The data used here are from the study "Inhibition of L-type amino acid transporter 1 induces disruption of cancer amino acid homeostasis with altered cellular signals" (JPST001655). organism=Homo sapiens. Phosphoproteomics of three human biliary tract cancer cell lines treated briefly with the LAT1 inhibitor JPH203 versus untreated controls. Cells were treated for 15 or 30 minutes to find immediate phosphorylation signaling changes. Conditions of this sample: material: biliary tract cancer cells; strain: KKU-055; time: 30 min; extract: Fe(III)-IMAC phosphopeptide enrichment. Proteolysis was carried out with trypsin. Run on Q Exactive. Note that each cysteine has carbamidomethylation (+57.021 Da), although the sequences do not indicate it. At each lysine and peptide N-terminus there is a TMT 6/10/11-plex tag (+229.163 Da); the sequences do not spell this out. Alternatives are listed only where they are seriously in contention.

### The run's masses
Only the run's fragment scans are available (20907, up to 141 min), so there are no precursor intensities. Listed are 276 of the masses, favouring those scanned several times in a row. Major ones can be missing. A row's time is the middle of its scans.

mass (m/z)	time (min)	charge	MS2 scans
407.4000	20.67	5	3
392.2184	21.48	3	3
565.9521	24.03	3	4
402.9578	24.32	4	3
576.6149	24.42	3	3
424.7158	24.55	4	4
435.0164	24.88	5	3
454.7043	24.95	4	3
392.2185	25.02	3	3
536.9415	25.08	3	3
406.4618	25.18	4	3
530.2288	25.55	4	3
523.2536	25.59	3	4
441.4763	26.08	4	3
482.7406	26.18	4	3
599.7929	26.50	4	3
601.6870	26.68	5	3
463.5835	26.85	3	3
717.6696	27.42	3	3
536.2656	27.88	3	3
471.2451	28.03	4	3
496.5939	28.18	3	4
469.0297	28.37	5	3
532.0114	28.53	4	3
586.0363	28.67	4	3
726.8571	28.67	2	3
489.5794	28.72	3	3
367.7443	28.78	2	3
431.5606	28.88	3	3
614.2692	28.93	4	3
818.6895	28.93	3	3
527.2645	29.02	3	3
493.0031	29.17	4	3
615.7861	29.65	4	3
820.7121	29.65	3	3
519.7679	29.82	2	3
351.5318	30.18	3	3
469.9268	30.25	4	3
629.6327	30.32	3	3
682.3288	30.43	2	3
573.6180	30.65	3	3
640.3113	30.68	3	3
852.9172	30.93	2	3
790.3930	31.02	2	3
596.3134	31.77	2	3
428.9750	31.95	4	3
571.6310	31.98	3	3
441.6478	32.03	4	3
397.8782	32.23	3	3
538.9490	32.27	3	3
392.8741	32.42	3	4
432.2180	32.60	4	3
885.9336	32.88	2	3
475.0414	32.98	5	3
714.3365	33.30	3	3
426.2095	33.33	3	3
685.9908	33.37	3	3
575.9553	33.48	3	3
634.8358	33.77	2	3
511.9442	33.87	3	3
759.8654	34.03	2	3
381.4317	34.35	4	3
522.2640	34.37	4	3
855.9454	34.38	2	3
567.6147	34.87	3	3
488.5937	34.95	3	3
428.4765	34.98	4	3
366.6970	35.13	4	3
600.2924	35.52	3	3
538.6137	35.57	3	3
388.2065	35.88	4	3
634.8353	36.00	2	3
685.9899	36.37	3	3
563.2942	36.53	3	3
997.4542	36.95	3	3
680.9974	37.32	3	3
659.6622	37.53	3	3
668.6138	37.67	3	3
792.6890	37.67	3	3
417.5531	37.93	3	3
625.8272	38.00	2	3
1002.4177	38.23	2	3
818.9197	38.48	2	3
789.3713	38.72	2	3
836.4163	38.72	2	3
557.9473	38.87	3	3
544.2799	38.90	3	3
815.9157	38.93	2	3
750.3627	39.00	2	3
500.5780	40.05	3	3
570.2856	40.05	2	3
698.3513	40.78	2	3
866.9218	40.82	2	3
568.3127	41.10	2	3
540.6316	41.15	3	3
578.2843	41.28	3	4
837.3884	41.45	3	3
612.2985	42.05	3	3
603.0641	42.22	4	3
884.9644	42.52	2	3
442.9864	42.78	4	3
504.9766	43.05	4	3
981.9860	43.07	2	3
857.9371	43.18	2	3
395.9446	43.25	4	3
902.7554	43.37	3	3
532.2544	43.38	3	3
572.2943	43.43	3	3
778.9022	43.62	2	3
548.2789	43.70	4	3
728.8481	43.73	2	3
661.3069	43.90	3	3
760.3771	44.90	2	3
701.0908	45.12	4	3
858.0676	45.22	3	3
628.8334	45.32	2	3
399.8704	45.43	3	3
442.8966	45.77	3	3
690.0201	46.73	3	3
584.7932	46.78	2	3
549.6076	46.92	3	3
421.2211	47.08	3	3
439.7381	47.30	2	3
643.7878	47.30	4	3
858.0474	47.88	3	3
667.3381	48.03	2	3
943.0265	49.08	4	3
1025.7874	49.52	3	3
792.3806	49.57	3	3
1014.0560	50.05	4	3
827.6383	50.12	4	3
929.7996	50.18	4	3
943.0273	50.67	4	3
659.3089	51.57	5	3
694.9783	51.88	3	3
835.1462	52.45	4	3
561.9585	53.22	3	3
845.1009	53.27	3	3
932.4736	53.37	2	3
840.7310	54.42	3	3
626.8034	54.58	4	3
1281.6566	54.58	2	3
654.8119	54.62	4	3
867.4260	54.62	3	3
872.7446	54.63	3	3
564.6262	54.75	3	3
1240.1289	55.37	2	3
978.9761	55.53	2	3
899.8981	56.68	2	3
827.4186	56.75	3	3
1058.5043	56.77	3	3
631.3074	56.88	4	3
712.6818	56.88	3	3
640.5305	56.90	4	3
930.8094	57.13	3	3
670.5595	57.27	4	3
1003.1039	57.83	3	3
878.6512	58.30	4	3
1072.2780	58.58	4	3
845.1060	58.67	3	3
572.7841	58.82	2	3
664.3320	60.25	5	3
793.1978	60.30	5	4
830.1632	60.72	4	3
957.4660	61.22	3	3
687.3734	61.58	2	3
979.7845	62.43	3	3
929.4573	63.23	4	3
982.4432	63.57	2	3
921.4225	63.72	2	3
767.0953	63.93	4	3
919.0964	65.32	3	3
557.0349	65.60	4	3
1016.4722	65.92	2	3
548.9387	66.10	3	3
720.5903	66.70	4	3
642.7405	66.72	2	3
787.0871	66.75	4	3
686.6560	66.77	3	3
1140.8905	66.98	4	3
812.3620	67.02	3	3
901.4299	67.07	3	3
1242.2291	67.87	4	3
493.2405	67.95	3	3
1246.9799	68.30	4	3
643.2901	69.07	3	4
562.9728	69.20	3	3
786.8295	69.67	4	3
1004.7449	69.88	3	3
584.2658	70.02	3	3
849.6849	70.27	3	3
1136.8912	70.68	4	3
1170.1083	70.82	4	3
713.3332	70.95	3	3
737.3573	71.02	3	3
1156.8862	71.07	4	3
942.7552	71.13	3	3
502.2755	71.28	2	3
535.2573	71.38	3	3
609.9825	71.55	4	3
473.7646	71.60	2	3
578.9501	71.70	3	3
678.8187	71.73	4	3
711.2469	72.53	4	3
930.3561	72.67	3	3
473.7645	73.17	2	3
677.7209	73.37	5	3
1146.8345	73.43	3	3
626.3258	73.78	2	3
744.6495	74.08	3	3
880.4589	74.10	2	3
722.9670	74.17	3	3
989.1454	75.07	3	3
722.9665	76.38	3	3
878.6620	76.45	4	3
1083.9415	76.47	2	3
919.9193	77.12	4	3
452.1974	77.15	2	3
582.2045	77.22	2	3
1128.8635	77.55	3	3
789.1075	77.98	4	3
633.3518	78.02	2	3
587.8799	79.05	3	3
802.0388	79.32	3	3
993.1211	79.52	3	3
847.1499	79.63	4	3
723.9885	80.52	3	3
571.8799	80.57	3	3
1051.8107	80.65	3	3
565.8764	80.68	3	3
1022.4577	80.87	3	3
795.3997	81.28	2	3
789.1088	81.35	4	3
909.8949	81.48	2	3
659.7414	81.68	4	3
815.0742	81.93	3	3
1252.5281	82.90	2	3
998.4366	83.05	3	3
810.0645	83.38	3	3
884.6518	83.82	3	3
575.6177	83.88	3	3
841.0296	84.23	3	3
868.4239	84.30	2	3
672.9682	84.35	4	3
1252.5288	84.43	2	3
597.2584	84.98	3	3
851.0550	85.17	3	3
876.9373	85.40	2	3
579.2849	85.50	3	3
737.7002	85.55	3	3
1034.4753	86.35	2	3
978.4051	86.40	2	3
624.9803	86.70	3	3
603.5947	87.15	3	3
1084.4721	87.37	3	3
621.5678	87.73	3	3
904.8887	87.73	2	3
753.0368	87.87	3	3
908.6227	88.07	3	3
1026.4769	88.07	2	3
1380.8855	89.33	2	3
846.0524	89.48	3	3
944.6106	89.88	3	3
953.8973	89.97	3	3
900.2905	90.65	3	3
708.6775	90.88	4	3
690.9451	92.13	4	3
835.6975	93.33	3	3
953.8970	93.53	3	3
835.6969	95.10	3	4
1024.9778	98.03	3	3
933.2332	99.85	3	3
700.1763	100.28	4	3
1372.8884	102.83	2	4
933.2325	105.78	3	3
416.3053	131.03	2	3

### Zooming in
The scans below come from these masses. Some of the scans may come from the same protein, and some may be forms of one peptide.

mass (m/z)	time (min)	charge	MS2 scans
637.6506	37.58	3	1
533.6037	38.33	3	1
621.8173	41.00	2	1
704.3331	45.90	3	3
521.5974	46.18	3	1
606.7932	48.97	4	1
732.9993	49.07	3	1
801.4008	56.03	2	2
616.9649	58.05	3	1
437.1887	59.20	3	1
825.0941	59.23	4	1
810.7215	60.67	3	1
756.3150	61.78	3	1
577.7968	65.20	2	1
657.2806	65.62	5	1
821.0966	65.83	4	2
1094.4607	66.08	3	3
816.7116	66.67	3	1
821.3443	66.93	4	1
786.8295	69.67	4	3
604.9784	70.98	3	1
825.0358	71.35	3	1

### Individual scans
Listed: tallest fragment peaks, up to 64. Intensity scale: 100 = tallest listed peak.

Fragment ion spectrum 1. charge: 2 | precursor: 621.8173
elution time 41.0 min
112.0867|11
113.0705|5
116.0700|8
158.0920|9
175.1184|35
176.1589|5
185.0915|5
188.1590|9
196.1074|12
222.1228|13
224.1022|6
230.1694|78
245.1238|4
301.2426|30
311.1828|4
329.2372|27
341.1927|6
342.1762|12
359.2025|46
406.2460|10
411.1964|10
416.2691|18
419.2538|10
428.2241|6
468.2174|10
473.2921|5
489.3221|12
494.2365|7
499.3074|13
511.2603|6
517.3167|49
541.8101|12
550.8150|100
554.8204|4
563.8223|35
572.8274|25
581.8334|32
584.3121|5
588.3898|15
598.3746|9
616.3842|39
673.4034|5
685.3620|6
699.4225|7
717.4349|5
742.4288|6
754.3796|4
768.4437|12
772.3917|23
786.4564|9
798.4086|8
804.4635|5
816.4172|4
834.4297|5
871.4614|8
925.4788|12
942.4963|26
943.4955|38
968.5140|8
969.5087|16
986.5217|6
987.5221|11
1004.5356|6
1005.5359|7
What each peak is:
m/z 175.1184: y1
m/z 359.2025: y3
m/z 329.2372: b1
m/z 416.2691: b2
m/z 517.3167: b3
m/z 616.3842: b4
m/z 717.4349: b5
m/z 158.0920: y1-NH3
m/z 245.1238: y2-NH3
m/z 341.1927: y3-H2O
m/z 342.1762: y3-NH3
m/z 428.2241: y4-H3PO4
m/z 816.4172: y8-H3PO4
m/z 499.3074: b3-H2O
m/z 598.3746: b4-H2O
m/z 699.4225: b5-H2O
m/z 786.4564: b6-H3PO4
m/z 301.2426: a1
m/z 489.3221: a3
m/z 588.3898: a4
m/z 572.8274: prec-H3PO4^2
m/z 112.0867: imm(R-NH3)
m/z 230.1694: whole tag
Sequence: VSTVTS(ph)PSR (confidence 99%)
From: Protein ELYS (AHCTF1, Q8WYP5)

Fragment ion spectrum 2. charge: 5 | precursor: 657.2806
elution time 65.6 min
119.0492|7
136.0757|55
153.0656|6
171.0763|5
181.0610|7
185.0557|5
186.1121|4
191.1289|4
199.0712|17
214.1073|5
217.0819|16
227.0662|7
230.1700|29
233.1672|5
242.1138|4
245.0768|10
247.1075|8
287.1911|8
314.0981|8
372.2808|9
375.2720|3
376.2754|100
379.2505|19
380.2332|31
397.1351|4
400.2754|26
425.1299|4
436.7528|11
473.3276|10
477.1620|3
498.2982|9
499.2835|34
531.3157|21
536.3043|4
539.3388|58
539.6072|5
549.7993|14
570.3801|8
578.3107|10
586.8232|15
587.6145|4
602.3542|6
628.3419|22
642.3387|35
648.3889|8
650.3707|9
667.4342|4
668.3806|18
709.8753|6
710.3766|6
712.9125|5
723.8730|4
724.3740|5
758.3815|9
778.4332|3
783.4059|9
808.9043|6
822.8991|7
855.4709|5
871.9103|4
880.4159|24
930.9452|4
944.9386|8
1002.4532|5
What each peak is:
m/z 376.2754: y1
m/z 539.3388: y2
m/z 668.3806: y3
m/z 783.4059: y4
m/z 287.1911: b1
m/z 400.2754: b2
m/z 531.3157: b3
m/z 602.3542: b4
m/z 436.7528: b7^2
m/z 549.7993: b9^2
m/z 578.3107: b10^2
m/z 642.3387: b11^2
m/z 723.8730: b12^2
m/z 650.3707: y3-H2O
m/z 855.4709: b7-NH3
m/z 758.3815: b13-H3PO4^2
m/z 822.8991: b14-H3PO4^2
m/z 880.4159: b15-H3PO4^2
m/z 944.9386: b16-H3PO4^2
m/z 1002.4532: b17-H3PO4^2
m/z 372.2808: a2
m/z 199.0712: int(DT-H2O)
m/z 217.0819: int(DT)
m/z 227.0662: int(ED-H2O)
m/z 245.0768: int(ED)
m/z 136.0757: imm(Y)
m/z 230.1700: whole tag
m/z 724.3740: b12^2 13C
Sequence: GLMAGGRPEGQYS(ph)EDEDTDT(ph)DEYK isolated at M+1 (confidence 50%); alternatively GLMAGGRPEGQYS(ph)EDEDT(ph)DTDEYK isolated at M+1 (confidence 50%)
The peaks do not settle the modification site.
From: Chaperone Ric-8A (RIC8A, Q9NPQ8)

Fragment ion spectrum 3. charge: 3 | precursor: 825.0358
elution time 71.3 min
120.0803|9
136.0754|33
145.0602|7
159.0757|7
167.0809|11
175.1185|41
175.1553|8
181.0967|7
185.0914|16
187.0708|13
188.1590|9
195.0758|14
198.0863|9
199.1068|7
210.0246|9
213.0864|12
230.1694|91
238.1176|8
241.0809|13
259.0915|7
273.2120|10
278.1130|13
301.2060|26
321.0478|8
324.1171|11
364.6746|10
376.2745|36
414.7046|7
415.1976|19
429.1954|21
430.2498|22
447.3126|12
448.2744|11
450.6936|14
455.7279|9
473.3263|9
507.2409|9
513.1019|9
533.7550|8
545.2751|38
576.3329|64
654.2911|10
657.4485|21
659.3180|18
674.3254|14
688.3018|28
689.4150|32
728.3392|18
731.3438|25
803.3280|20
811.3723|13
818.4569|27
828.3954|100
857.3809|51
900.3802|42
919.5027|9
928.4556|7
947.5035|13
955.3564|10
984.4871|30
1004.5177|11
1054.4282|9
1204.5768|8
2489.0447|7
What each peak is:
m/z 175.1185: y1
m/z 674.3254: y5
m/z 731.3438: y6
m/z 828.3954: y7
m/z 414.7046: y7^2
m/z 984.4871: y9
m/z 1204.5768: y11
m/z 301.2060: b1
m/z 430.2498: b2
m/z 545.2751: b3
m/z 659.3180: b4
m/z 955.3564: b6
m/z 1054.4282: b7
m/z 811.3723: y7-NH3
m/z 455.7279: y8-NH3^2
m/z 728.3392: b5-H3PO4
m/z 857.3809: b6-H3PO4
m/z 273.2120: a1
m/z 278.1130: int(GYG)
m/z 654.2911: int(PGPTWD)
m/z 136.0754: imm(Y)
m/z 230.1694: whole tag
Sequence: AEN(deam)NS(ph)EVGASGYGVPGPTWDR (confidence 90%)
From: ATP-dependent RNA helicase A (DHX9, Q08211)

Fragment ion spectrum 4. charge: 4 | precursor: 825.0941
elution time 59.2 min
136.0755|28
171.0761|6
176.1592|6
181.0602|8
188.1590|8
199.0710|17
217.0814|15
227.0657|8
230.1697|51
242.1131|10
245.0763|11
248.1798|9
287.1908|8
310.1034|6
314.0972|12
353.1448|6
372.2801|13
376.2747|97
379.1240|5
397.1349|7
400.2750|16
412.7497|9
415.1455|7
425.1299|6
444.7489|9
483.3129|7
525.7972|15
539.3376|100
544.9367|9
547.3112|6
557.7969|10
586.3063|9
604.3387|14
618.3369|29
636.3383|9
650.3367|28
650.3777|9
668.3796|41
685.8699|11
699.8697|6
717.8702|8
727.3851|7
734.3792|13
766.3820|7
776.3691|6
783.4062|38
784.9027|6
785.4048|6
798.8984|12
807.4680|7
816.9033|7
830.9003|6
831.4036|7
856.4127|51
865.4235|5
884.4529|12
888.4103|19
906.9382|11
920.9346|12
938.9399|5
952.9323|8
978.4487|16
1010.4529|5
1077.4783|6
What each peak is:
m/z 376.2747: y1
m/z 539.3376: y2
m/z 668.3796: y3
m/z 783.4062: y4
m/z 884.4529: y5
m/z 287.1908: b1
m/z 400.2750: b2
m/z 547.3112: b3
m/z 444.7489: b7^2
m/z 557.7969: b9^2
m/z 586.3063: b10^2
m/z 650.3367: b11^2
m/z 766.3820: y4-NH3
m/z 483.3129: b3-CH4SO
m/z 830.9003: b14-H3PO4^2
m/z 888.4103: b15-H3PO4^2
m/z 952.9323: b16-H3PO4^2
m/z 1010.4529: b17-H3PO4^2
m/z 372.2801: a2
m/z 199.0710: int(DT-H2O)
m/z 217.0814: int(DT)
m/z 227.0657: int(ED-H2O)
m/z 245.0763: int(ED)
m/z 136.0755: imm(Y)
m/z 230.1697: whole tag
m/z 831.4036: b14-H3PO4^2 13C
Sequence: GLM(ox)AGGRPEGQYS(ph)EDEDT(ph)DTDEYK (confidence 95%)
From: Chaperone Ric-8A (RIC8A, Q9NPQ8)

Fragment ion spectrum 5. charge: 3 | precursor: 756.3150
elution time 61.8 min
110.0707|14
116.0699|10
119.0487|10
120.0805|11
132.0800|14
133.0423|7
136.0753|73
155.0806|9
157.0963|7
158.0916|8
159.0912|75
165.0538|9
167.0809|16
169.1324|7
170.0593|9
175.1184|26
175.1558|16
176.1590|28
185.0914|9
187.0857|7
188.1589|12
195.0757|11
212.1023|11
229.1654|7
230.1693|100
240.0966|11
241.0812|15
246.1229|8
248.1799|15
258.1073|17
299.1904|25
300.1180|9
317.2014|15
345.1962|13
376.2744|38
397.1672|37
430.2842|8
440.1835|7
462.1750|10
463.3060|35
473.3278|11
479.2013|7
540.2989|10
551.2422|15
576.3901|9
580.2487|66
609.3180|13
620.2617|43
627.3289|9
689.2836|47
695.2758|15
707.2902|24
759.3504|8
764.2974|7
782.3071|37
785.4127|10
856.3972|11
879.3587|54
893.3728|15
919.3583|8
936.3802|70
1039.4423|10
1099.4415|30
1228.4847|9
What each peak is:
m/z 175.1184: y1
m/z 479.2013: y4
m/z 580.2487: y5
m/z 695.2758: y6
m/z 782.3071: y7
m/z 879.3587: y8
m/z 440.1835: y8^2
m/z 936.3802: y9
m/z 1099.4415: y10
m/z 1228.4847: y11
m/z 397.1672: b1
m/z 551.2422: b3
m/z 1039.4423: b7
m/z 158.0916: y1-NH3
m/z 462.1750: y4-NH3
m/z 764.2974: y7-H2O
m/z 919.3583: y9-NH3
m/z 540.2989: b4-H3PO4
m/z 620.2617: b4-H2O
m/z 627.3289: b5-H3PO4
m/z 707.2902: b5-H2O
m/z 893.3728: b6-H2O
m/z 155.0806: int(PG)
m/z 157.0963: int(PS-CO)
m/z 167.0809: int(PS-H2O)
m/z 185.0914: int(PS)
m/z 240.0966: int(QE-H2O)
m/z 258.1073: int(QE)
m/z 300.1180: int(PSD)
m/z 133.0423: imm(C(cam))
m/z 136.0753: imm(Y)
m/z 159.0912: imm(W)
m/z 230.1693: whole tag
Sequence: S(ph)PGSSWQEYGPSDTCGSR (confidence 98%)
From: Protein PRRC2B (PRRC2B, Q5JSZ5)

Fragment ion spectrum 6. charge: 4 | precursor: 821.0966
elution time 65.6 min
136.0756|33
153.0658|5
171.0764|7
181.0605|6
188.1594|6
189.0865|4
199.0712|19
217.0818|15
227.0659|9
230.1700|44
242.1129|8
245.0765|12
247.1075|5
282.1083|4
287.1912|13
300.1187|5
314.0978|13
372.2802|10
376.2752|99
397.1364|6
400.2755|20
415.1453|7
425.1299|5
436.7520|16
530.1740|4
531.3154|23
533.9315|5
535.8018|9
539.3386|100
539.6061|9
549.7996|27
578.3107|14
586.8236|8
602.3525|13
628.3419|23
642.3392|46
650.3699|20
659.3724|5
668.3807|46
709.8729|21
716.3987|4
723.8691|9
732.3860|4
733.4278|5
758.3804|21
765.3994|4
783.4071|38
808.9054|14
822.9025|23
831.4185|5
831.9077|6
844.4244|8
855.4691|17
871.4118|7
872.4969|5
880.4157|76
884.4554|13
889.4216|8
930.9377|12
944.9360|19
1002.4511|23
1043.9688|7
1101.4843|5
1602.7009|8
Compared with scan 4, the neutral mass is about 15.99 Da lighter. Recurring here: scan 4's b1, b2, y1, y2, y3, y4 and y5. Moved by the same mass, divided by the ion's charge: scan 4's b3 to 531.3154, b7^2 to 436.7520, b9^2 to 549.7996, b10^2 to 578.3107, b11^2 to 642.3392.
What each peak is:
m/z 376.2752: y1
m/z 539.3386: y2
m/z 668.3807: y3
m/z 783.4071: y4
m/z 884.4554: y5
m/z 287.1912: b1
m/z 400.2755: b2
m/z 531.3154: b3
m/z 602.3525: b4
m/z 659.3724: b5
m/z 716.3987: b6
m/z 872.4969: b7
m/z 436.7520: b7^2
m/z 549.7996: b9^2
m/z 578.3107: b10^2
m/z 642.3392: b11^2
m/z 723.8691: b12^2
m/z 650.3699: y3-H2O
m/z 765.3994: y4-H2O
m/z 855.4691: b7-NH3
m/z 758.3804: b13-H3PO4^2
m/z 822.9025: b14-H3PO4^2
m/z 880.4157: b15-H3PO4^2
m/z 944.9360: b16-H3PO4^2
m/z 1002.4511: b17-H3PO4^2
m/z 372.2802: a2
m/z 189.0865: int(DT-CO)
m/z 199.0712: int(DT-H2O)
m/z 217.0818: int(DT)
m/z 227.0659: int(ED-H2O)
m/z 245.0765: int(ED)
m/z 136.0756: imm(Y)
m/z 230.1700: whole tag
Sequence: GLMAGGRPEGQYS(ph)EDEDT(ph)DTDEYK (confidence 98%)
From: Chaperone Ric-8A (RIC8A, Q9NPQ8)

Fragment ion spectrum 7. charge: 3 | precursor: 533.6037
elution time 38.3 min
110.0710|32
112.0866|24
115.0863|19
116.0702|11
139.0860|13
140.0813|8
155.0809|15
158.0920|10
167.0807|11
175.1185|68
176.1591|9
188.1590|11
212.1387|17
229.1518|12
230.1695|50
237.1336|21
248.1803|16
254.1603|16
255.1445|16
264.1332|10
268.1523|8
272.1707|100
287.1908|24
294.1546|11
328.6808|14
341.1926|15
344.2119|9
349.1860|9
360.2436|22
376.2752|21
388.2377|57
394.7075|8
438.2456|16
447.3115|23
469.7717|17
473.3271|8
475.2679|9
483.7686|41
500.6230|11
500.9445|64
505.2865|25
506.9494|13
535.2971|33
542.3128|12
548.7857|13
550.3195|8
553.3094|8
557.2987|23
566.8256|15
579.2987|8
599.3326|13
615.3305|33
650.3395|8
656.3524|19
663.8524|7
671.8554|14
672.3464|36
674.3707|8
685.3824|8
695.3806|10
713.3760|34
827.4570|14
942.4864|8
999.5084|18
What each peak is:
m/z 175.1185: y1
m/z 272.1707: y2
m/z 287.1908: b1
m/z 388.2377: b2
m/z 542.3128: b4
m/z 599.3326: b5
m/z 656.3524: b6
m/z 713.3760: b7
m/z 483.7686: b9^2
m/z 158.0920: y1-NH3
m/z 254.1603: y2-H2O
m/z 255.1445: y2-NH3
m/z 341.1926: y3-H3PO4
m/z 438.2456: y4-H3PO4
m/z 535.2971: y5-H3PO4
m/z 268.1523: y5-H3PO4^2
m/z 557.2987: y12-H3PO4^2
m/z 615.3305: b12-H3PO4^2
m/z 663.8524: b13-H3PO4^2
m/z 360.2436: a2
m/z 685.3824: a7
m/z 500.9445: prec-H3PO4^3
m/z 155.0809: int(PG)
m/z 112.0866: imm(R-NH3)
m/z 230.1695: whole tag
Sequence: GTPGGGGPRPPS(ph)PR (confidence 99%)
From: M-phase-specific PLK1-interacting protein (MPLKIP, Q8TAP9)

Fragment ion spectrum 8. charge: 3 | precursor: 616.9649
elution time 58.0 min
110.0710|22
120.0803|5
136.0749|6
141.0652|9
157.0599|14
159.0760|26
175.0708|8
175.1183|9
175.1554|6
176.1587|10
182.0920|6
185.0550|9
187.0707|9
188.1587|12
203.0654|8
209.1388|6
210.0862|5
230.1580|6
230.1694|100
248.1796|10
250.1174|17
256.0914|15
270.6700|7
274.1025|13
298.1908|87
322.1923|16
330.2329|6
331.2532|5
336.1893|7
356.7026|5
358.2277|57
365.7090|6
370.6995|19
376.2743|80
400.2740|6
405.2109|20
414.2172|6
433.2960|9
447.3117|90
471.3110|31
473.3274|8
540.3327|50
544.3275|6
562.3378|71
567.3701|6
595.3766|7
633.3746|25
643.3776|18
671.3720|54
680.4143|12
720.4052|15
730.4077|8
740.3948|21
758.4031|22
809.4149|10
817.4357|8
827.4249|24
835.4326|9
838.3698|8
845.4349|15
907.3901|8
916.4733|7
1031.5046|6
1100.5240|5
What each peak is:
m/z 376.2743: y1
m/z 447.3117: y2
m/z 562.3378: y3
m/z 633.3746: y4
m/z 720.4052: y5
m/z 835.4326: y6
m/z 358.2277: b1
m/z 471.3110: b2
m/z 544.3275: y3-H2O
m/z 540.3327: b3-H3PO4
m/z 671.3720: b4-H3PO4
m/z 758.4031: b5-H3PO4
m/z 838.3698: b5-H2O
m/z 845.4349: b6-H3PO4
m/z 916.4733: b7-H3PO4
m/z 1031.5046: b8-H3PO4
m/z 330.2329: a1
m/z 141.0652: int(SA-H2O)
m/z 157.0599: int(SS-H2O)
m/z 159.0760: int(SA)
m/z 175.0708: int(SS)
m/z 185.0550: int(DS-H2O)
m/z 187.0707: int(AD)
m/z 203.0654: int(DS)
m/z 256.0914: int(SAD-H2O)
m/z 274.1025: int(SAD)
m/z 230.1694: whole tag
Sequence: QLS(ph)MSSADSADAK (confidence 99%)
From: Protein PRRC2B (PRRC2B, Q5JSZ5)

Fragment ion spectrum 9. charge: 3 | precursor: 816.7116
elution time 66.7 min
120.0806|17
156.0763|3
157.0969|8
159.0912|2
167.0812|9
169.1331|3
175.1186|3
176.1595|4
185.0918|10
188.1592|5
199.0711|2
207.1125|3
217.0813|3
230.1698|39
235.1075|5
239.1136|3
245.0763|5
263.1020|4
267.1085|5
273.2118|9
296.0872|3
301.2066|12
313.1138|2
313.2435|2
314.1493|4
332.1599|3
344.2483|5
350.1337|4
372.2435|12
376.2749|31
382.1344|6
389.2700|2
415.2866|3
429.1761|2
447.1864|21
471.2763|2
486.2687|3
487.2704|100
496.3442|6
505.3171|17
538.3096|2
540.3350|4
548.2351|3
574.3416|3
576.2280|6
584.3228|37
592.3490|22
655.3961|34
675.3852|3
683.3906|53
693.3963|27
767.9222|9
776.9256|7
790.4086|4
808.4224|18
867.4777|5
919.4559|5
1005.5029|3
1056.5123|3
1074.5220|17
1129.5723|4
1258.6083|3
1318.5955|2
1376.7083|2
What each peak is:
m/z 376.2749: y1
m/z 505.3171: y2
m/z 592.3490: y3
m/z 693.3963: y4
m/z 808.4224: y5
m/z 301.2066: b1
m/z 372.2435: b2
m/z 487.2704: b3
m/z 584.3228: b4
m/z 683.3906: b5
m/z 867.4777: b7
m/z 1129.5723: b9
m/z 1258.6083: b10
m/z 574.3416: y3-H2O
m/z 675.3852: y4-H2O
m/z 790.4086: y5-H2O
m/z 919.4559: y6-NH3
m/z 1005.5029: y7-H3PO4
m/z 273.2118: a1
m/z 344.2483: a2
m/z 655.3961: a5
m/z 157.0969: int(PS-CO)
m/z 167.0812: int(PS-H2O)
m/z 185.0918: int(PS)
m/z 199.0711: int(ES-H2O)
m/z 207.1125: int(SF-CO)
m/z 217.0813: int(ES)
m/z 235.1075: int(SF)
m/z 245.0763: int(DE)
m/z 263.1020: int(FD)
m/z 314.1493: int(PSF-H2O)
m/z 332.1599: int(PSF)
m/z 350.1337: int(SFD)
m/z 447.1864: int(PSFD)
m/z 576.2280: int(PSFDE)
m/z 120.0806: imm(F)
m/z 230.1698: whole tag
Sequence: AADPVPSFDESS(ph)QDTSEK (confidence 50%); alternatively AADPVPSFDES(ph)SQDTSEK (confidence 50%)
The peaks do not settle the modification site.
From: ATPase family AAA domain-containing protein 5 (ATAD5, Q96QE3)

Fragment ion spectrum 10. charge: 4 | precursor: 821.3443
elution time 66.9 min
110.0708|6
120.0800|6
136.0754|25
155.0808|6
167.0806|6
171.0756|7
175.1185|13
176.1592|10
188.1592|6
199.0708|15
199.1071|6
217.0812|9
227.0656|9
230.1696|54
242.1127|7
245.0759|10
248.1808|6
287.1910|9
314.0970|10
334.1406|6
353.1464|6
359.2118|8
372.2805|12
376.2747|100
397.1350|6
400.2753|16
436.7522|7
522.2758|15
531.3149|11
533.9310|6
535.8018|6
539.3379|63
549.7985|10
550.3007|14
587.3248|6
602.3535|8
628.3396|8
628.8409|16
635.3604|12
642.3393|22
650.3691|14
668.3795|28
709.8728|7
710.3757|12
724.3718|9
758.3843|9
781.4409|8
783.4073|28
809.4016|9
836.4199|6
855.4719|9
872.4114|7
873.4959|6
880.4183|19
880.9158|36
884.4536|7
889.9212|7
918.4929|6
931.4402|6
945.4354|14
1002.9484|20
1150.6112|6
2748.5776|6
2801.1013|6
What each peak is:
m/z 376.2747: y1
m/z 539.3379: y2
m/z 668.3795: y3
m/z 783.4073: y4
m/z 884.4536: y5
m/z 287.1910: b1
m/z 400.2753: b2
m/z 531.3149: b3
m/z 602.3535: b4
m/z 436.7522: b7^2
m/z 549.7985: b9^2
m/z 642.3393: b11^2
m/z 650.3691: y3-H2O
m/z 855.4719: b7-NH3
m/z 758.3843: b13-H3PO4^2
m/z 880.4183: b15-H3PO4^2
m/z 372.2805: a2
m/z 199.0708: int(DT-H2O)
m/z 217.0812: int(DT)
m/z 227.0656: int(ED-H2O)
m/z 245.0759: int(ED)
m/z 136.0754: imm(Y)
m/z 230.1696: whole tag
m/z 550.3007: b9^2 13C
m/z 880.9158: b15-H3PO4^2 13C
Sequence: GLMAGGRPEGQYS(ph)EDEDT(ph)DTDEYK isolated at M+1 (confidence 95%)
From: Chaperone Ric-8A (RIC8A, Q9NPQ8)

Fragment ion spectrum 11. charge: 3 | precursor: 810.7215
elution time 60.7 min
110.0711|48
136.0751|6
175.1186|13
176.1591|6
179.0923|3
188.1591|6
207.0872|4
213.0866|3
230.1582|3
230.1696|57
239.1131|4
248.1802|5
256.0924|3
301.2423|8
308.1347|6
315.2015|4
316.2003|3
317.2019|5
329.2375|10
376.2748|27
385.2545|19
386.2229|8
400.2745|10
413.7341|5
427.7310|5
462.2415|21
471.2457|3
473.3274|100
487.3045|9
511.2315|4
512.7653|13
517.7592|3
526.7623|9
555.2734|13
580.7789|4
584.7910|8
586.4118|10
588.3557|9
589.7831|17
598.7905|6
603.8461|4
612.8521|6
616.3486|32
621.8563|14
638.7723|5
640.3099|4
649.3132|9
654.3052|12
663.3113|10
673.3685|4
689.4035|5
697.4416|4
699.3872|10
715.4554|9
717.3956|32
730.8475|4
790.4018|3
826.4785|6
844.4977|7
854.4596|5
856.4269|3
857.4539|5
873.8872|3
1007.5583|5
What each peak is:
m/z 376.2748: y1
m/z 473.3274: y2
m/z 586.4118: y3
m/z 715.4554: y4
m/z 844.4977: y5
m/z 1007.5583: y6
m/z 329.2375: b1
m/z 400.2745: b2
m/z 487.3045: b3
m/z 616.3486: b4
m/z 717.3956: b5
m/z 854.4596: b6
m/z 427.7310: b6^2
m/z 511.2315: b7^2
m/z 697.4416: y4-H2O
m/z 826.4785: y5-H2O
m/z 699.3872: b5-H2O
m/z 462.2415: b7-H3PO4^2
m/z 526.7623: b8-H3PO4^2
m/z 555.2734: b9-H3PO4^2
m/z 598.7905: b10-H3PO4^2
m/z 638.7723: b10-H2O^2
m/z 663.3113: b11-H3PO4^2
m/z 873.8872: b14-H3PO4^2
m/z 301.2423: a1
m/z 588.3557: a4
m/z 689.4035: a5
m/z 239.1131: int(TH)
m/z 110.0711: imm(H)
m/z 136.0751: imm(Y)
m/z 230.1696: whole tag
Sequence: VASETHS(ph)EGSEYEELPK (confidence 99%)
From: Protein PRRC2B (PRRC2B, Q5JSZ5)

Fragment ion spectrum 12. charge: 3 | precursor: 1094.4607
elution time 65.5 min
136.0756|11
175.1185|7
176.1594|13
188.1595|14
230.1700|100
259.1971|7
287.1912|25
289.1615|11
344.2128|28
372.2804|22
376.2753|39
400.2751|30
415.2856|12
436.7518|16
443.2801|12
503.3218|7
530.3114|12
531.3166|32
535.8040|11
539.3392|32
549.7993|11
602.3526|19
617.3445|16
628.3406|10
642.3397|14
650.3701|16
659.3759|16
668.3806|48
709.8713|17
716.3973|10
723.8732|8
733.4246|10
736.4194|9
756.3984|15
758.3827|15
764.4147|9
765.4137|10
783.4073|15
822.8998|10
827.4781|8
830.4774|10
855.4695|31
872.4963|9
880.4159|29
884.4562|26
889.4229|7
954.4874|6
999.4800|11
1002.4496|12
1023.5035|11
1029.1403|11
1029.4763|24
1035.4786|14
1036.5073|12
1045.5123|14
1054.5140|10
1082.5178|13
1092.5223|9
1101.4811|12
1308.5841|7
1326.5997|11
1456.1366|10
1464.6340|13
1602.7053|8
The same neutral mass as scan 6, in a different charge state and at about the same time. Recurring here: scan 6's b9^2, b11^2, b12^2, y1, y2, y3, y4 and y5.
What each peak is:
m/z 376.2753: y1
m/z 539.3392: y2
m/z 668.3806: y3
m/z 783.4073: y4
m/z 884.4562: y5
m/z 999.4800: y6
m/z 287.1912: b1
m/z 400.2751: b2
m/z 531.3166: b3
m/z 602.3526: b4
m/z 659.3759: b5
m/z 716.3973: b6
m/z 872.4963: b7
m/z 436.7518: b7^2
m/z 549.7993: b9^2
m/z 642.3397: b11^2
m/z 723.8732: b12^2
m/z 650.3701: y3-H2O
m/z 1082.5178: y7-H3PO4
m/z 1326.5997: y9-H3PO4
m/z 855.4695: b7-NH3
m/z 758.3827: b13-H3PO4^2
m/z 822.8998: b14-H3PO4^2
m/z 880.4159: b15-H3PO4^2
m/z 1002.4496: b17-H3PO4^2
m/z 259.1971: a1
m/z 372.2804: a2
m/z 503.3218: a3
m/z 136.0756: imm(Y)
m/z 230.1700: whole tag
Sequence: GLMAGGRPEGQYS(ph)EDEDT(ph)DTDEYK (confidence 99%)
From: Chaperone Ric-8A (RIC8A, Q9NPQ8)

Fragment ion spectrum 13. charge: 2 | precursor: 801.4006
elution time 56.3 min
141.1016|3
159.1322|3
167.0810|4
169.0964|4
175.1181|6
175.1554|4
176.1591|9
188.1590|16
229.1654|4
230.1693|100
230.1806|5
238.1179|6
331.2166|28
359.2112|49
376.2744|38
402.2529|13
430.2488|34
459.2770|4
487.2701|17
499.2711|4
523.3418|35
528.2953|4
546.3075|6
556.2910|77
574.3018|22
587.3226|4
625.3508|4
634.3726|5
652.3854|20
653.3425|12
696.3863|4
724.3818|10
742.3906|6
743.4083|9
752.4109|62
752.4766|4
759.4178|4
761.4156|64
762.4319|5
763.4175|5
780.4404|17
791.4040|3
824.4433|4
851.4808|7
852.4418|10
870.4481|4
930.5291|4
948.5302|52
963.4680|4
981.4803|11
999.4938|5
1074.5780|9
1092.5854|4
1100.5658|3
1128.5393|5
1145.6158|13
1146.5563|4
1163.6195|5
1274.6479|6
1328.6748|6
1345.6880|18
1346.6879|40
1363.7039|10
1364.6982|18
What each peak is:
m/z 376.2744: y1
m/z 523.3418: y2
m/z 652.3854: y3
m/z 780.4404: y4
m/z 851.4808: y5
m/z 948.5302: y6
m/z 359.2112: b1
m/z 430.2488: b2
m/z 487.2701: b3
m/z 634.3726: y3-H2O
m/z 762.4319: y4-H2O
m/z 763.4175: y4-NH3
m/z 930.5291: y6-H2O
m/z 1074.5780: y8-H3PO4
m/z 1145.6158: y9-H3PO4
m/z 556.2910: b4-H3PO4
m/z 653.3425: b5-H3PO4
m/z 724.3818: b6-H3PO4
m/z 852.4418: b7-H3PO4
m/z 981.4803: b8-H3PO4
m/z 1128.5393: b9-H3PO4
m/z 331.2166: a1
m/z 402.2529: a2
m/z 459.2770: a3
m/z 752.4109: prec-H3PO4^2
m/z 141.1016: int(PA-CO)
m/z 169.0964: int(PA)
m/z 230.1693: whole tag
Sequence: EAGS(ph)PAQEFK (confidence 99%)
From: Protein PRRC2B (PRRC2B, Q5JSZ5)

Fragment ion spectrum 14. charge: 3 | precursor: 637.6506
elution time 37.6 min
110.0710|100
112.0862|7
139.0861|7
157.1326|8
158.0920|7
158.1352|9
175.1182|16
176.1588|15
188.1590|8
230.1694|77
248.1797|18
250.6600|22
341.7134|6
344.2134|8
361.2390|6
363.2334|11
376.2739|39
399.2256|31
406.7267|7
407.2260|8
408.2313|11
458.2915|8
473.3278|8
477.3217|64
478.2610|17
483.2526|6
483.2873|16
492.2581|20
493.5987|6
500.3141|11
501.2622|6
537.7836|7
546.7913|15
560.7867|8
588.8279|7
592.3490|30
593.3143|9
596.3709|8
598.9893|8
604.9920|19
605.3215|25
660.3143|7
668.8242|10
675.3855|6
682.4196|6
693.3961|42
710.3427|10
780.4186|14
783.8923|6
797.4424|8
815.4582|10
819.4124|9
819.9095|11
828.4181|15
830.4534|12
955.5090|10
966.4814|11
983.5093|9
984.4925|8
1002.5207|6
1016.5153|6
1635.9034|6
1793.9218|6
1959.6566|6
What each peak is:
m/z 376.2739: y1
m/z 477.3217: y2
m/z 592.3490: y3
m/z 693.3961: y4
m/z 830.4534: y5
m/z 1016.5153: y7
m/z 344.2134: b1
m/z 500.3141: b2
m/z 250.6600: b2^2
m/z 675.3855: y4-H2O
m/z 406.7267: y5-H2O^2
m/z 483.2873: b2-NH3
m/z 596.3709: b3-NH3
m/z 682.4196: b4-H3PO4
m/z 341.7134: b4-H3PO4^2
m/z 797.4424: b5-H3PO4
m/z 399.2256: b5-H3PO4^2
m/z 983.5093: b7-H3PO4
m/z 492.2581: b7-H3PO4^2
m/z 560.7867: b8-H3PO4^2
m/z 668.8242: b10-H3PO4^2
m/z 604.9920: prec-H3PO4^3
m/z 110.0710: imm(H)
m/z 112.0862: imm(R-NH3)
m/z 230.1694: whole tag
m/z 605.3215: prec-H3PO4^3 13C
Sequence: NRLS(ph)DGEHTDTK (confidence 99%)
From: Rhotekin-2 (RTKN2, Q8IZC4)

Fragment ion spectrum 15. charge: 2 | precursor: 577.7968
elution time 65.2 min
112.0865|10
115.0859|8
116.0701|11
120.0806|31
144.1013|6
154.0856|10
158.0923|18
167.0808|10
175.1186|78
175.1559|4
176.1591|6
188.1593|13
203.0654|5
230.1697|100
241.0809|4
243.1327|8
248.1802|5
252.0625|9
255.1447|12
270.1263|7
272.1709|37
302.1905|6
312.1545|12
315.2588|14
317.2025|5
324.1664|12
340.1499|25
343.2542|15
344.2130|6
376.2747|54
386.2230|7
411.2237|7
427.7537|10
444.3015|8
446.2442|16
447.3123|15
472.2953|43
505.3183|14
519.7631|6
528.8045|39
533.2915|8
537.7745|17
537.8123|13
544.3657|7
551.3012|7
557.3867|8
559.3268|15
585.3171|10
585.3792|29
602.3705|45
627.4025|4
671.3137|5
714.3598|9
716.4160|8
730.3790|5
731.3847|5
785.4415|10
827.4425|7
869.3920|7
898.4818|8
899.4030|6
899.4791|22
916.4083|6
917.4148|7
What each peak is:
m/z 175.1186: y1
m/z 272.1709: y2
m/z 343.2542: b1
m/z 472.2953: b2
m/z 585.3792: b3
m/z 716.4160: b4
m/z 158.0923: y1-NH3
m/z 255.1447: y2-NH3
m/z 585.3171: y5-H3PO4
m/z 714.3598: y6-H3PO4
m/z 785.4415: b5-H3PO4
m/z 315.2588: a1
m/z 444.3015: a2
m/z 557.3867: a3
m/z 528.8045: prec-H3PO4^2
m/z 112.0865: imm(R-NH3)
m/z 230.1697: whole tag
Sequence: IEIMS(ph)PR (confidence 99%)
From: Rhotekin-2 (RTKN2, Q8IZC4)

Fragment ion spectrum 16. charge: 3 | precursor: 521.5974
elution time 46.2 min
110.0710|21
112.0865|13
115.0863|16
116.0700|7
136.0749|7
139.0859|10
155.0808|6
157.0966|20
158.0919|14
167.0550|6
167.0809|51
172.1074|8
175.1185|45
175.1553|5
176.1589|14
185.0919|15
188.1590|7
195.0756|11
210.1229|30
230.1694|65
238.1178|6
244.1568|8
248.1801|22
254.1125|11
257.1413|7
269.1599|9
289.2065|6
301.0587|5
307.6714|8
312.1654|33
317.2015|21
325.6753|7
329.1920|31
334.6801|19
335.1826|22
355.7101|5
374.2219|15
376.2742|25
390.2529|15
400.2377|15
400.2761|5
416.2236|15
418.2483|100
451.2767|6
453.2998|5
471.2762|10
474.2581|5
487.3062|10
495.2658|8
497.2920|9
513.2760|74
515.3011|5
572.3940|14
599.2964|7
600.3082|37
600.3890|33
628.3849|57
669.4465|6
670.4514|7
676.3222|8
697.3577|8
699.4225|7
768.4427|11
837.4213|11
What each peak is:
m/z 175.1185: y1
m/z 329.1920: y3
m/z 416.2236: y4
m/z 513.2760: y5
m/z 257.1413: y5^2
m/z 600.3082: y6
m/z 697.3577: y7
m/z 317.2015: b1
m/z 418.2483: b2
m/z 515.3011: b3
m/z 628.3849: b4
m/z 699.4225: b5
m/z 158.0919: y1-NH3
m/z 312.1654: y3-NH3
m/z 495.2658: y5-H2O
m/z 837.4213: y9-H3PO4
m/z 400.2377: b2-H2O
m/z 497.2920: b3-H2O
m/z 768.4427: b6-H3PO4
m/z 289.2065: a1
m/z 390.2529: a2
m/z 487.3062: a3
m/z 600.3890: a4
m/z 155.0808: int(PG)
m/z 157.0966: int(PS-CO)
m/z 167.0809: int(PS-H2O)
m/z 185.0919: int(PS)
m/z 112.0865: imm(R-NH3)
m/z 230.1694: whole tag
Sequence: STPLAS(ph)PSPSPGR (confidence 98%)
From: Protein ELYS (AHCTF1, Q8WYP5)

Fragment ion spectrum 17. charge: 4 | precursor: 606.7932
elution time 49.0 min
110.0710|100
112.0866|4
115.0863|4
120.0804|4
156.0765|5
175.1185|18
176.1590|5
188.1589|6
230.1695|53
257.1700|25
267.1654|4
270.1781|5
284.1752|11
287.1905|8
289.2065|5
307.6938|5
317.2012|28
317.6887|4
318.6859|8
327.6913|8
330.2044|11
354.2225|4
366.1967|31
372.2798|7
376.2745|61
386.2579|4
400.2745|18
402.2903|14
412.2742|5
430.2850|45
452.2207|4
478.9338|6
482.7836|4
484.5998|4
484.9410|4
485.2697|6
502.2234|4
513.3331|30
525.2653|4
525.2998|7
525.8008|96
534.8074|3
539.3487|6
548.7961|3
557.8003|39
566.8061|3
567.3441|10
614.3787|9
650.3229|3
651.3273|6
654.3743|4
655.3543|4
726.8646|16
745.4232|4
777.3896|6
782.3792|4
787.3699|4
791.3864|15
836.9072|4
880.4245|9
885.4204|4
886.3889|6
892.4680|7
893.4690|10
What each peak is:
m/z 376.2745: y1
m/z 513.3331: y2
m/z 257.1700: y2^2
m/z 614.3787: y3
m/z 307.6938: y3^2
m/z 745.4232: y4
m/z 317.2012: b1
m/z 430.2850: b2
m/z 567.3441: b3
m/z 284.1752: b3^2
m/z 654.3743: b4
m/z 327.6913: b4^2
m/z 787.3699: y11-H3PO4^2
m/z 836.9072: y12-H3PO4^2
m/z 880.4245: y13-H3PO4^2
m/z 412.2742: b2-H2O
m/z 318.6859: b4-H2O^2
m/z 726.8646: b11-H3PO4^2
m/z 791.3864: b12-H3PO4^2
m/z 289.2065: a1
m/z 402.2903: a2
m/z 539.3487: a3
m/z 502.2234: int(SEER)
m/z 110.0710: imm(H)
m/z 112.0866: imm(R-NH3)
m/z 230.1695: whole tag
Sequence: SLHSVSEERT(ph)DEMTHK (confidence 65%); alternatively SLHSVS(ph)EERTDEMTHK (confidence 35%)
The peaks do not settle the modification site.
From: Protein ELYS (AHCTF1, Q8WYP5)

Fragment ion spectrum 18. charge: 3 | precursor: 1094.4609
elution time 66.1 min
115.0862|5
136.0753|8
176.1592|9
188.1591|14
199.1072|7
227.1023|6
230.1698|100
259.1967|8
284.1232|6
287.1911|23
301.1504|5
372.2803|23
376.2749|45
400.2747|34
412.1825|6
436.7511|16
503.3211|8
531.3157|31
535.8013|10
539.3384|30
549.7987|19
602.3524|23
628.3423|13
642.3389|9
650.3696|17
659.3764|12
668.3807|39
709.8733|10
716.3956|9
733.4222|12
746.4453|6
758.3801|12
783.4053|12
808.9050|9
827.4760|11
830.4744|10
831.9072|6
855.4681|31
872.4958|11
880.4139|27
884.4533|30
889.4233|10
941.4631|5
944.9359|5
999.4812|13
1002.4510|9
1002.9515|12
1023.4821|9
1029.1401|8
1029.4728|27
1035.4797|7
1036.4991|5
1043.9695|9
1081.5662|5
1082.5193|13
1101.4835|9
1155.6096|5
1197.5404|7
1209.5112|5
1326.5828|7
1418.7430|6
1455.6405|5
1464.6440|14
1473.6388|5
Same precursor as scan 12. Shared peaks include that scan's b9^2, b11^2, y1, y2, y3, y4, y5 and y6.
What each peak is:
m/z 376.2749: y1
m/z 539.3384: y2
m/z 668.3807: y3
m/z 783.4053: y4
m/z 884.4533: y5
m/z 999.4812: y6
m/z 287.1911: b1
m/z 400.2747: b2
m/z 531.3157: b3
m/z 602.3524: b4
m/z 659.3764: b5
m/z 716.3956: b6
m/z 872.4958: b7
m/z 436.7511: b7^2
m/z 549.7987: b9^2
m/z 1155.6096: b10
m/z 642.3389: b11^2
m/z 650.3696: y3-H2O
m/z 1082.5193: y7-H3PO4
m/z 1197.5404: y8-H3PO4
m/z 1326.5828: y9-H3PO4
m/z 855.4681: b7-NH3
m/z 1081.5662: b9-NH3
m/z 758.3801: b13-H3PO4^2
m/z 880.4139: b15-H3PO4^2
m/z 944.9359: b16-H3PO4^2
m/z 1002.4510: b17-H3PO4^2
m/z 259.1967: a1
m/z 372.2803: a2
m/z 503.3211: a3
m/z 199.1072: int(PE-CO)
m/z 227.1023: int(PE)
m/z 284.1232: int(PEG)
m/z 412.1825: int(PEGQ)
m/z 136.0753: imm(Y)
m/z 230.1698: whole tag
m/z 1002.9515: b17-H3PO4^2 13C
Sequence: GLMAGGRPEGQYS(ph)EDEDT(ph)DTDEYK (confidence 99%)
From: Chaperone Ric-8A (RIC8A, Q9NPQ8)

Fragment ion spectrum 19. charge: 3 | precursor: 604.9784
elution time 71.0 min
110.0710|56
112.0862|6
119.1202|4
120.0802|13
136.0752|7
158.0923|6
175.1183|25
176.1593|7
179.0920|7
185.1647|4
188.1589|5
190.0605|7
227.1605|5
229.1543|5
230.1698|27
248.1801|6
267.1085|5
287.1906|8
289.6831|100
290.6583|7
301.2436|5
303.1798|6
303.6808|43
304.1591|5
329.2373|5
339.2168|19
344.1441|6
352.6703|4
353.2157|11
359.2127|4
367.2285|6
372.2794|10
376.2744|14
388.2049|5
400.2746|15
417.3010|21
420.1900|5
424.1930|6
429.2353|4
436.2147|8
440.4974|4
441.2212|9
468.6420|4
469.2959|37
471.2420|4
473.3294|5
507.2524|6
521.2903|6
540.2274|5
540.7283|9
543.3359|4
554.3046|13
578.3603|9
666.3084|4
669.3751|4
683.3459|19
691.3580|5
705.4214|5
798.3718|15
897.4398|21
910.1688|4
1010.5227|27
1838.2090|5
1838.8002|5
What each peak is:
m/z 175.1183: y1
m/z 304.1591: y2
m/z 441.2212: y3
m/z 554.3046: y4
m/z 683.3459: y5
m/z 798.3718: y6
m/z 897.4398: y7
m/z 1010.5227: y8
m/z 287.1906: b1
m/z 400.2746: b2
m/z 352.6703: b4^2
m/z 158.0923: y1-NH3
m/z 424.1930: y3-NH3
m/z 469.2959: b3-H3PO4
m/z 303.6808: b4-H3PO4^2
m/z 705.4214: b5-H3PO4
m/z 353.2157: b5-H3PO4^2
m/z 372.2794: a2
m/z 267.1085: int(HE)
m/z 344.1441: int(VDE)
m/z 110.0710: imm(H)
m/z 112.0862: imm(R-NH3)
m/z 230.1698: whole tag
Sequence: GIS(ph)HVIVDEIHER (confidence 99%)
From: ATP-dependent RNA helicase A (DHX9, Q08211)

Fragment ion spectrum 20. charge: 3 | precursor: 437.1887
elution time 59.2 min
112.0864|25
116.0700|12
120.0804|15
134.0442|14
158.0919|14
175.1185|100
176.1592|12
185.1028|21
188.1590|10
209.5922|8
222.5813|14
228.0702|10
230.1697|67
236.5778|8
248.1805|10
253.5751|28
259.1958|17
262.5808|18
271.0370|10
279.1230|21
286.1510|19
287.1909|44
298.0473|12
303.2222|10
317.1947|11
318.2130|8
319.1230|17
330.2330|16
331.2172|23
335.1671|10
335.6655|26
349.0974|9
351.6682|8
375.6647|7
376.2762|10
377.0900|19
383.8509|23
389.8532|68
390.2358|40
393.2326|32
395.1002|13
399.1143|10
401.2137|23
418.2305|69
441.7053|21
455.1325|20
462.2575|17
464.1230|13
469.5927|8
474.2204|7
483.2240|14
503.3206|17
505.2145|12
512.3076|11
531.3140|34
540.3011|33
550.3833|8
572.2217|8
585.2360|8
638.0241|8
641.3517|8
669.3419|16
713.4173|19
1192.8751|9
What each peak is: no assignments
Sequence: not identified

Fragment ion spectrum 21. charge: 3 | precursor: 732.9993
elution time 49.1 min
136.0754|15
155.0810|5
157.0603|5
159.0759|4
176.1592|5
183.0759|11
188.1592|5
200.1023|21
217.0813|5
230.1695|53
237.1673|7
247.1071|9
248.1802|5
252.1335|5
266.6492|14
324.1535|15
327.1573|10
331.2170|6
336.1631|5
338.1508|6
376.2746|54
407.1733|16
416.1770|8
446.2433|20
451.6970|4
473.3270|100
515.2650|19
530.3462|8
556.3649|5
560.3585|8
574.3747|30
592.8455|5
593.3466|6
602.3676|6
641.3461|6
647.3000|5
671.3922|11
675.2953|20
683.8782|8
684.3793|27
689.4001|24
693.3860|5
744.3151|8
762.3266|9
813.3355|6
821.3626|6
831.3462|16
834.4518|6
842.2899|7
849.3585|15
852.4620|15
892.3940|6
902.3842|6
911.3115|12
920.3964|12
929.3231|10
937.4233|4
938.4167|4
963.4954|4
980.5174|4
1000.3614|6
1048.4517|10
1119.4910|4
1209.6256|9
What each peak is:
m/z 376.2746: y1
m/z 473.3270: y2
m/z 237.1673: y2^2
m/z 574.3747: y3
m/z 689.4001: y4
m/z 852.4620: y5
m/z 980.5174: y6
m/z 331.2170: b1
m/z 446.2433: b2
m/z 556.3649: y3-H2O
m/z 671.3922: y4-H2O
m/z 834.4518: y5-H2O
m/z 963.4954: y6-NH3
m/z 515.2650: b3-H3PO4
m/z 675.2953: b4-H3PO4
m/z 762.3266: b5-H3PO4
m/z 842.2899: b5-H2O
m/z 849.3585: b6-H3PO4
m/z 929.3231: b6-H2O
m/z 920.3964: b7-H3PO4
m/z 1000.3614: b7-H2O
m/z 1048.4517: b8-H3PO4
m/z 1119.4910: b9-H3PO4
m/z 159.0759: int(SA)
m/z 200.1023: int(AQ)
m/z 217.0813: int(DT)
m/z 136.0754: imm(Y)
m/z 230.1695: whole tag
Sequence: TDS(ph)CSSAQAQYDTPK (confidence 99%)
From: Discoidin, CUB and LCCL domain-containing protein 2 (DCBLD2, Q96PD2)

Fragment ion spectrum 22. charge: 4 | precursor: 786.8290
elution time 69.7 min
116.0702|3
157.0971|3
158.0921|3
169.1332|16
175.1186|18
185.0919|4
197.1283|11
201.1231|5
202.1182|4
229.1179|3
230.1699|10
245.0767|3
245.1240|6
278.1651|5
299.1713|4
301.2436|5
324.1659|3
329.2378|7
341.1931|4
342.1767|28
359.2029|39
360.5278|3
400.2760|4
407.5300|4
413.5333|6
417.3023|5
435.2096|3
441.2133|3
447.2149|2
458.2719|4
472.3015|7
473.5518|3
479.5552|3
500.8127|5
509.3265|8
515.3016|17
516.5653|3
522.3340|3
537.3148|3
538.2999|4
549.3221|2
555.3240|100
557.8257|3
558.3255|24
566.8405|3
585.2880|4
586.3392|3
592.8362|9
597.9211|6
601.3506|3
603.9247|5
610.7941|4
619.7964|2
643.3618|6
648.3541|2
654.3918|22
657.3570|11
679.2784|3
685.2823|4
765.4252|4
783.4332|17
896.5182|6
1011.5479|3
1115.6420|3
What each peak is: no assignments
Sequence: unknown

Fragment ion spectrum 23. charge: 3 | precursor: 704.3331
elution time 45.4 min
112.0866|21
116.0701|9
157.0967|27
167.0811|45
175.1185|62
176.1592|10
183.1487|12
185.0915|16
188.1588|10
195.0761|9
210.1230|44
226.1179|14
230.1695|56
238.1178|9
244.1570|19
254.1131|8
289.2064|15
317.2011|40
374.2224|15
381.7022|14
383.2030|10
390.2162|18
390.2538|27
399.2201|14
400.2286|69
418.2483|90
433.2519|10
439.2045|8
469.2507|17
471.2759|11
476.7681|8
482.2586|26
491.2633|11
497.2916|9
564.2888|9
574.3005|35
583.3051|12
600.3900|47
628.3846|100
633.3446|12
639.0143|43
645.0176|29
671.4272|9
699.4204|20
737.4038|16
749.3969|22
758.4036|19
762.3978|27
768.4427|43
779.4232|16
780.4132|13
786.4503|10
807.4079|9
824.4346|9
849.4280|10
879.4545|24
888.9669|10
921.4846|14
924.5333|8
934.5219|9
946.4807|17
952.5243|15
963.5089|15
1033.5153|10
Against scan 16, this peptide measures about 548.21 Da heavier. Shared peaks include scan 16's b1, b2, b4, b5 and y1.
What each peak is:
m/z 175.1185: y1
m/z 400.2286: y3
m/z 439.2045: y7^2
m/z 317.2011: b1
m/z 418.2483: b2
m/z 628.3846: b4
m/z 699.4204: b5
m/z 383.2030: y3-NH3
m/z 469.2507: y4-H3PO4
m/z 779.4232: y7-H3PO4
m/z 390.2162: y7-H3PO4^2
m/z 963.5089: y9-H3PO4
m/z 482.2586: y9-H3PO4^2
m/z 574.3005: y11-H3PO4^2
m/z 497.2916: b3-H2O
m/z 768.4427: b6-H3PO4
m/z 952.5243: b8-H3PO4
m/z 289.2064: a1
m/z 390.2538: a2
m/z 600.3900: a4
m/z 671.4272: a5
m/z 157.0967: int(PS-CO)
m/z 167.0811: int(PS-H2O)
m/z 185.0915: int(PS)
m/z 226.1179: int(PQ)
m/z 112.0866: imm(R-NH3)
m/z 230.1695: whole tag
Sequence: STPLAS(ph)PSPSPGRS(ph)PQR (confidence 80%); alternatively STPLASPS(ph)PSPGRS(ph)PQR (confidence 15%)
The peaks do not settle the modification site.
From: Protein ELYS (AHCTF1, Q8WYP5)

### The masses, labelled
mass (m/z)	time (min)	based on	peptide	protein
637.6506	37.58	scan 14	NRLS(ph)DGEHTDTK	RTKN2
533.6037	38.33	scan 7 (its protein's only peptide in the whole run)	GTPGGGGPRPPS(ph)PR	MPLKIP (rests on one peptide)
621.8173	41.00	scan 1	VSTVTS(ph)PSR	AHCTF1
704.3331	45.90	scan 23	STPLAS(ph)PSPSPGRS(ph)PQR (site uncertain)	AHCTF1
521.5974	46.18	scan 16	STPLAS(ph)PSPSPGR	AHCTF1
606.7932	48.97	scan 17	SLHSVSEERT(ph)DEMTHK (site uncertain)	AHCTF1
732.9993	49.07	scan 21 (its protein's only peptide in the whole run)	TDS(ph)CSSAQAQYDTPK	DCBLD2 (rests on one peptide)
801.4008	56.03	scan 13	EAGS(ph)PAQEFK	PRRC2B
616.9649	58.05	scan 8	QLS(ph)MSSADSADAK	PRRC2B
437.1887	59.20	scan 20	unlabelled	-
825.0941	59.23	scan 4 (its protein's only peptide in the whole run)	GLM(ox)AGGRPEGQYS(ph)EDEDT(ph)DTDEYK	RIC8A (rests on one peptide)
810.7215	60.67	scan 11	VASETHS(ph)EGSEYEELPK	PRRC2B
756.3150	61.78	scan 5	S(ph)PGSSWQEYGPSDTCGSR	PRRC2B
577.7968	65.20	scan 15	IEIMS(ph)PR	RTKN2
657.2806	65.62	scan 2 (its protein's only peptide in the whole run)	GLMAGGRPEGQYS(ph)EDEDTDT(ph)DEYK isolated at M+1 (site uncertain)	RIC8A (rests on one peptide)
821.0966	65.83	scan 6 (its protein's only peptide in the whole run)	GLMAGGRPEGQYS(ph)EDEDT(ph)DTDEYK	RIC8A (rests on one peptide)
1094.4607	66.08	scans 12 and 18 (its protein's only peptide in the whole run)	GLMAGGRPEGQYS(ph)EDEDT(ph)DTDEYK	RIC8A (rests on one peptide)
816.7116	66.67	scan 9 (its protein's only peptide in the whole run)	AADPVPSFDESS(ph)QDTSEK (site uncertain)	ATAD5 (rests on one peptide)
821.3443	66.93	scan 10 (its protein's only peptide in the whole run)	GLMAGGRPEGQYS(ph)EDEDT(ph)DTDEYK isolated at M+1	RIC8A (rests on one peptide)
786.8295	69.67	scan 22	unlabelled	-
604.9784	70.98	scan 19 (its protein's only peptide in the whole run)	GIS(ph)HVIVDEIHER	DHX9 (rests on one peptide)
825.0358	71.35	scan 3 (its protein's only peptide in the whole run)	AEN(deam)NS(ph)EVGASGYGVPGPTWDR	DHX9 (rests on one peptide)

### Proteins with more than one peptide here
- Scans 1, 16, 17 and 23: 4 peptides of Protein ELYS (AHCTF1, Q8WYP5). These scans cover residues 1209-1225, 1893-1901 and 2060-2075 of its 2266 residues.
- Scans 3 and 19: 2 peptides of ATP-dependent RNA helicase A (DHX9, Q08211). These scans cover residues 121-141 and 504-516 of its 1270 residues.
- Scans 5, 8, 11 and 13: 4 peptides of Protein PRRC2B (PRRC2B, Q5JSZ5). These scans cover residues 414-426, 610-619, 1130-1146 and 1231-1248 of its 2229 residues.
- Scans 14 and 15: 2 peptides of Rhotekin-2 (RTKN2, Q8IZC4). These scans cover residues 408-414 and 568-579 of its 609 residues.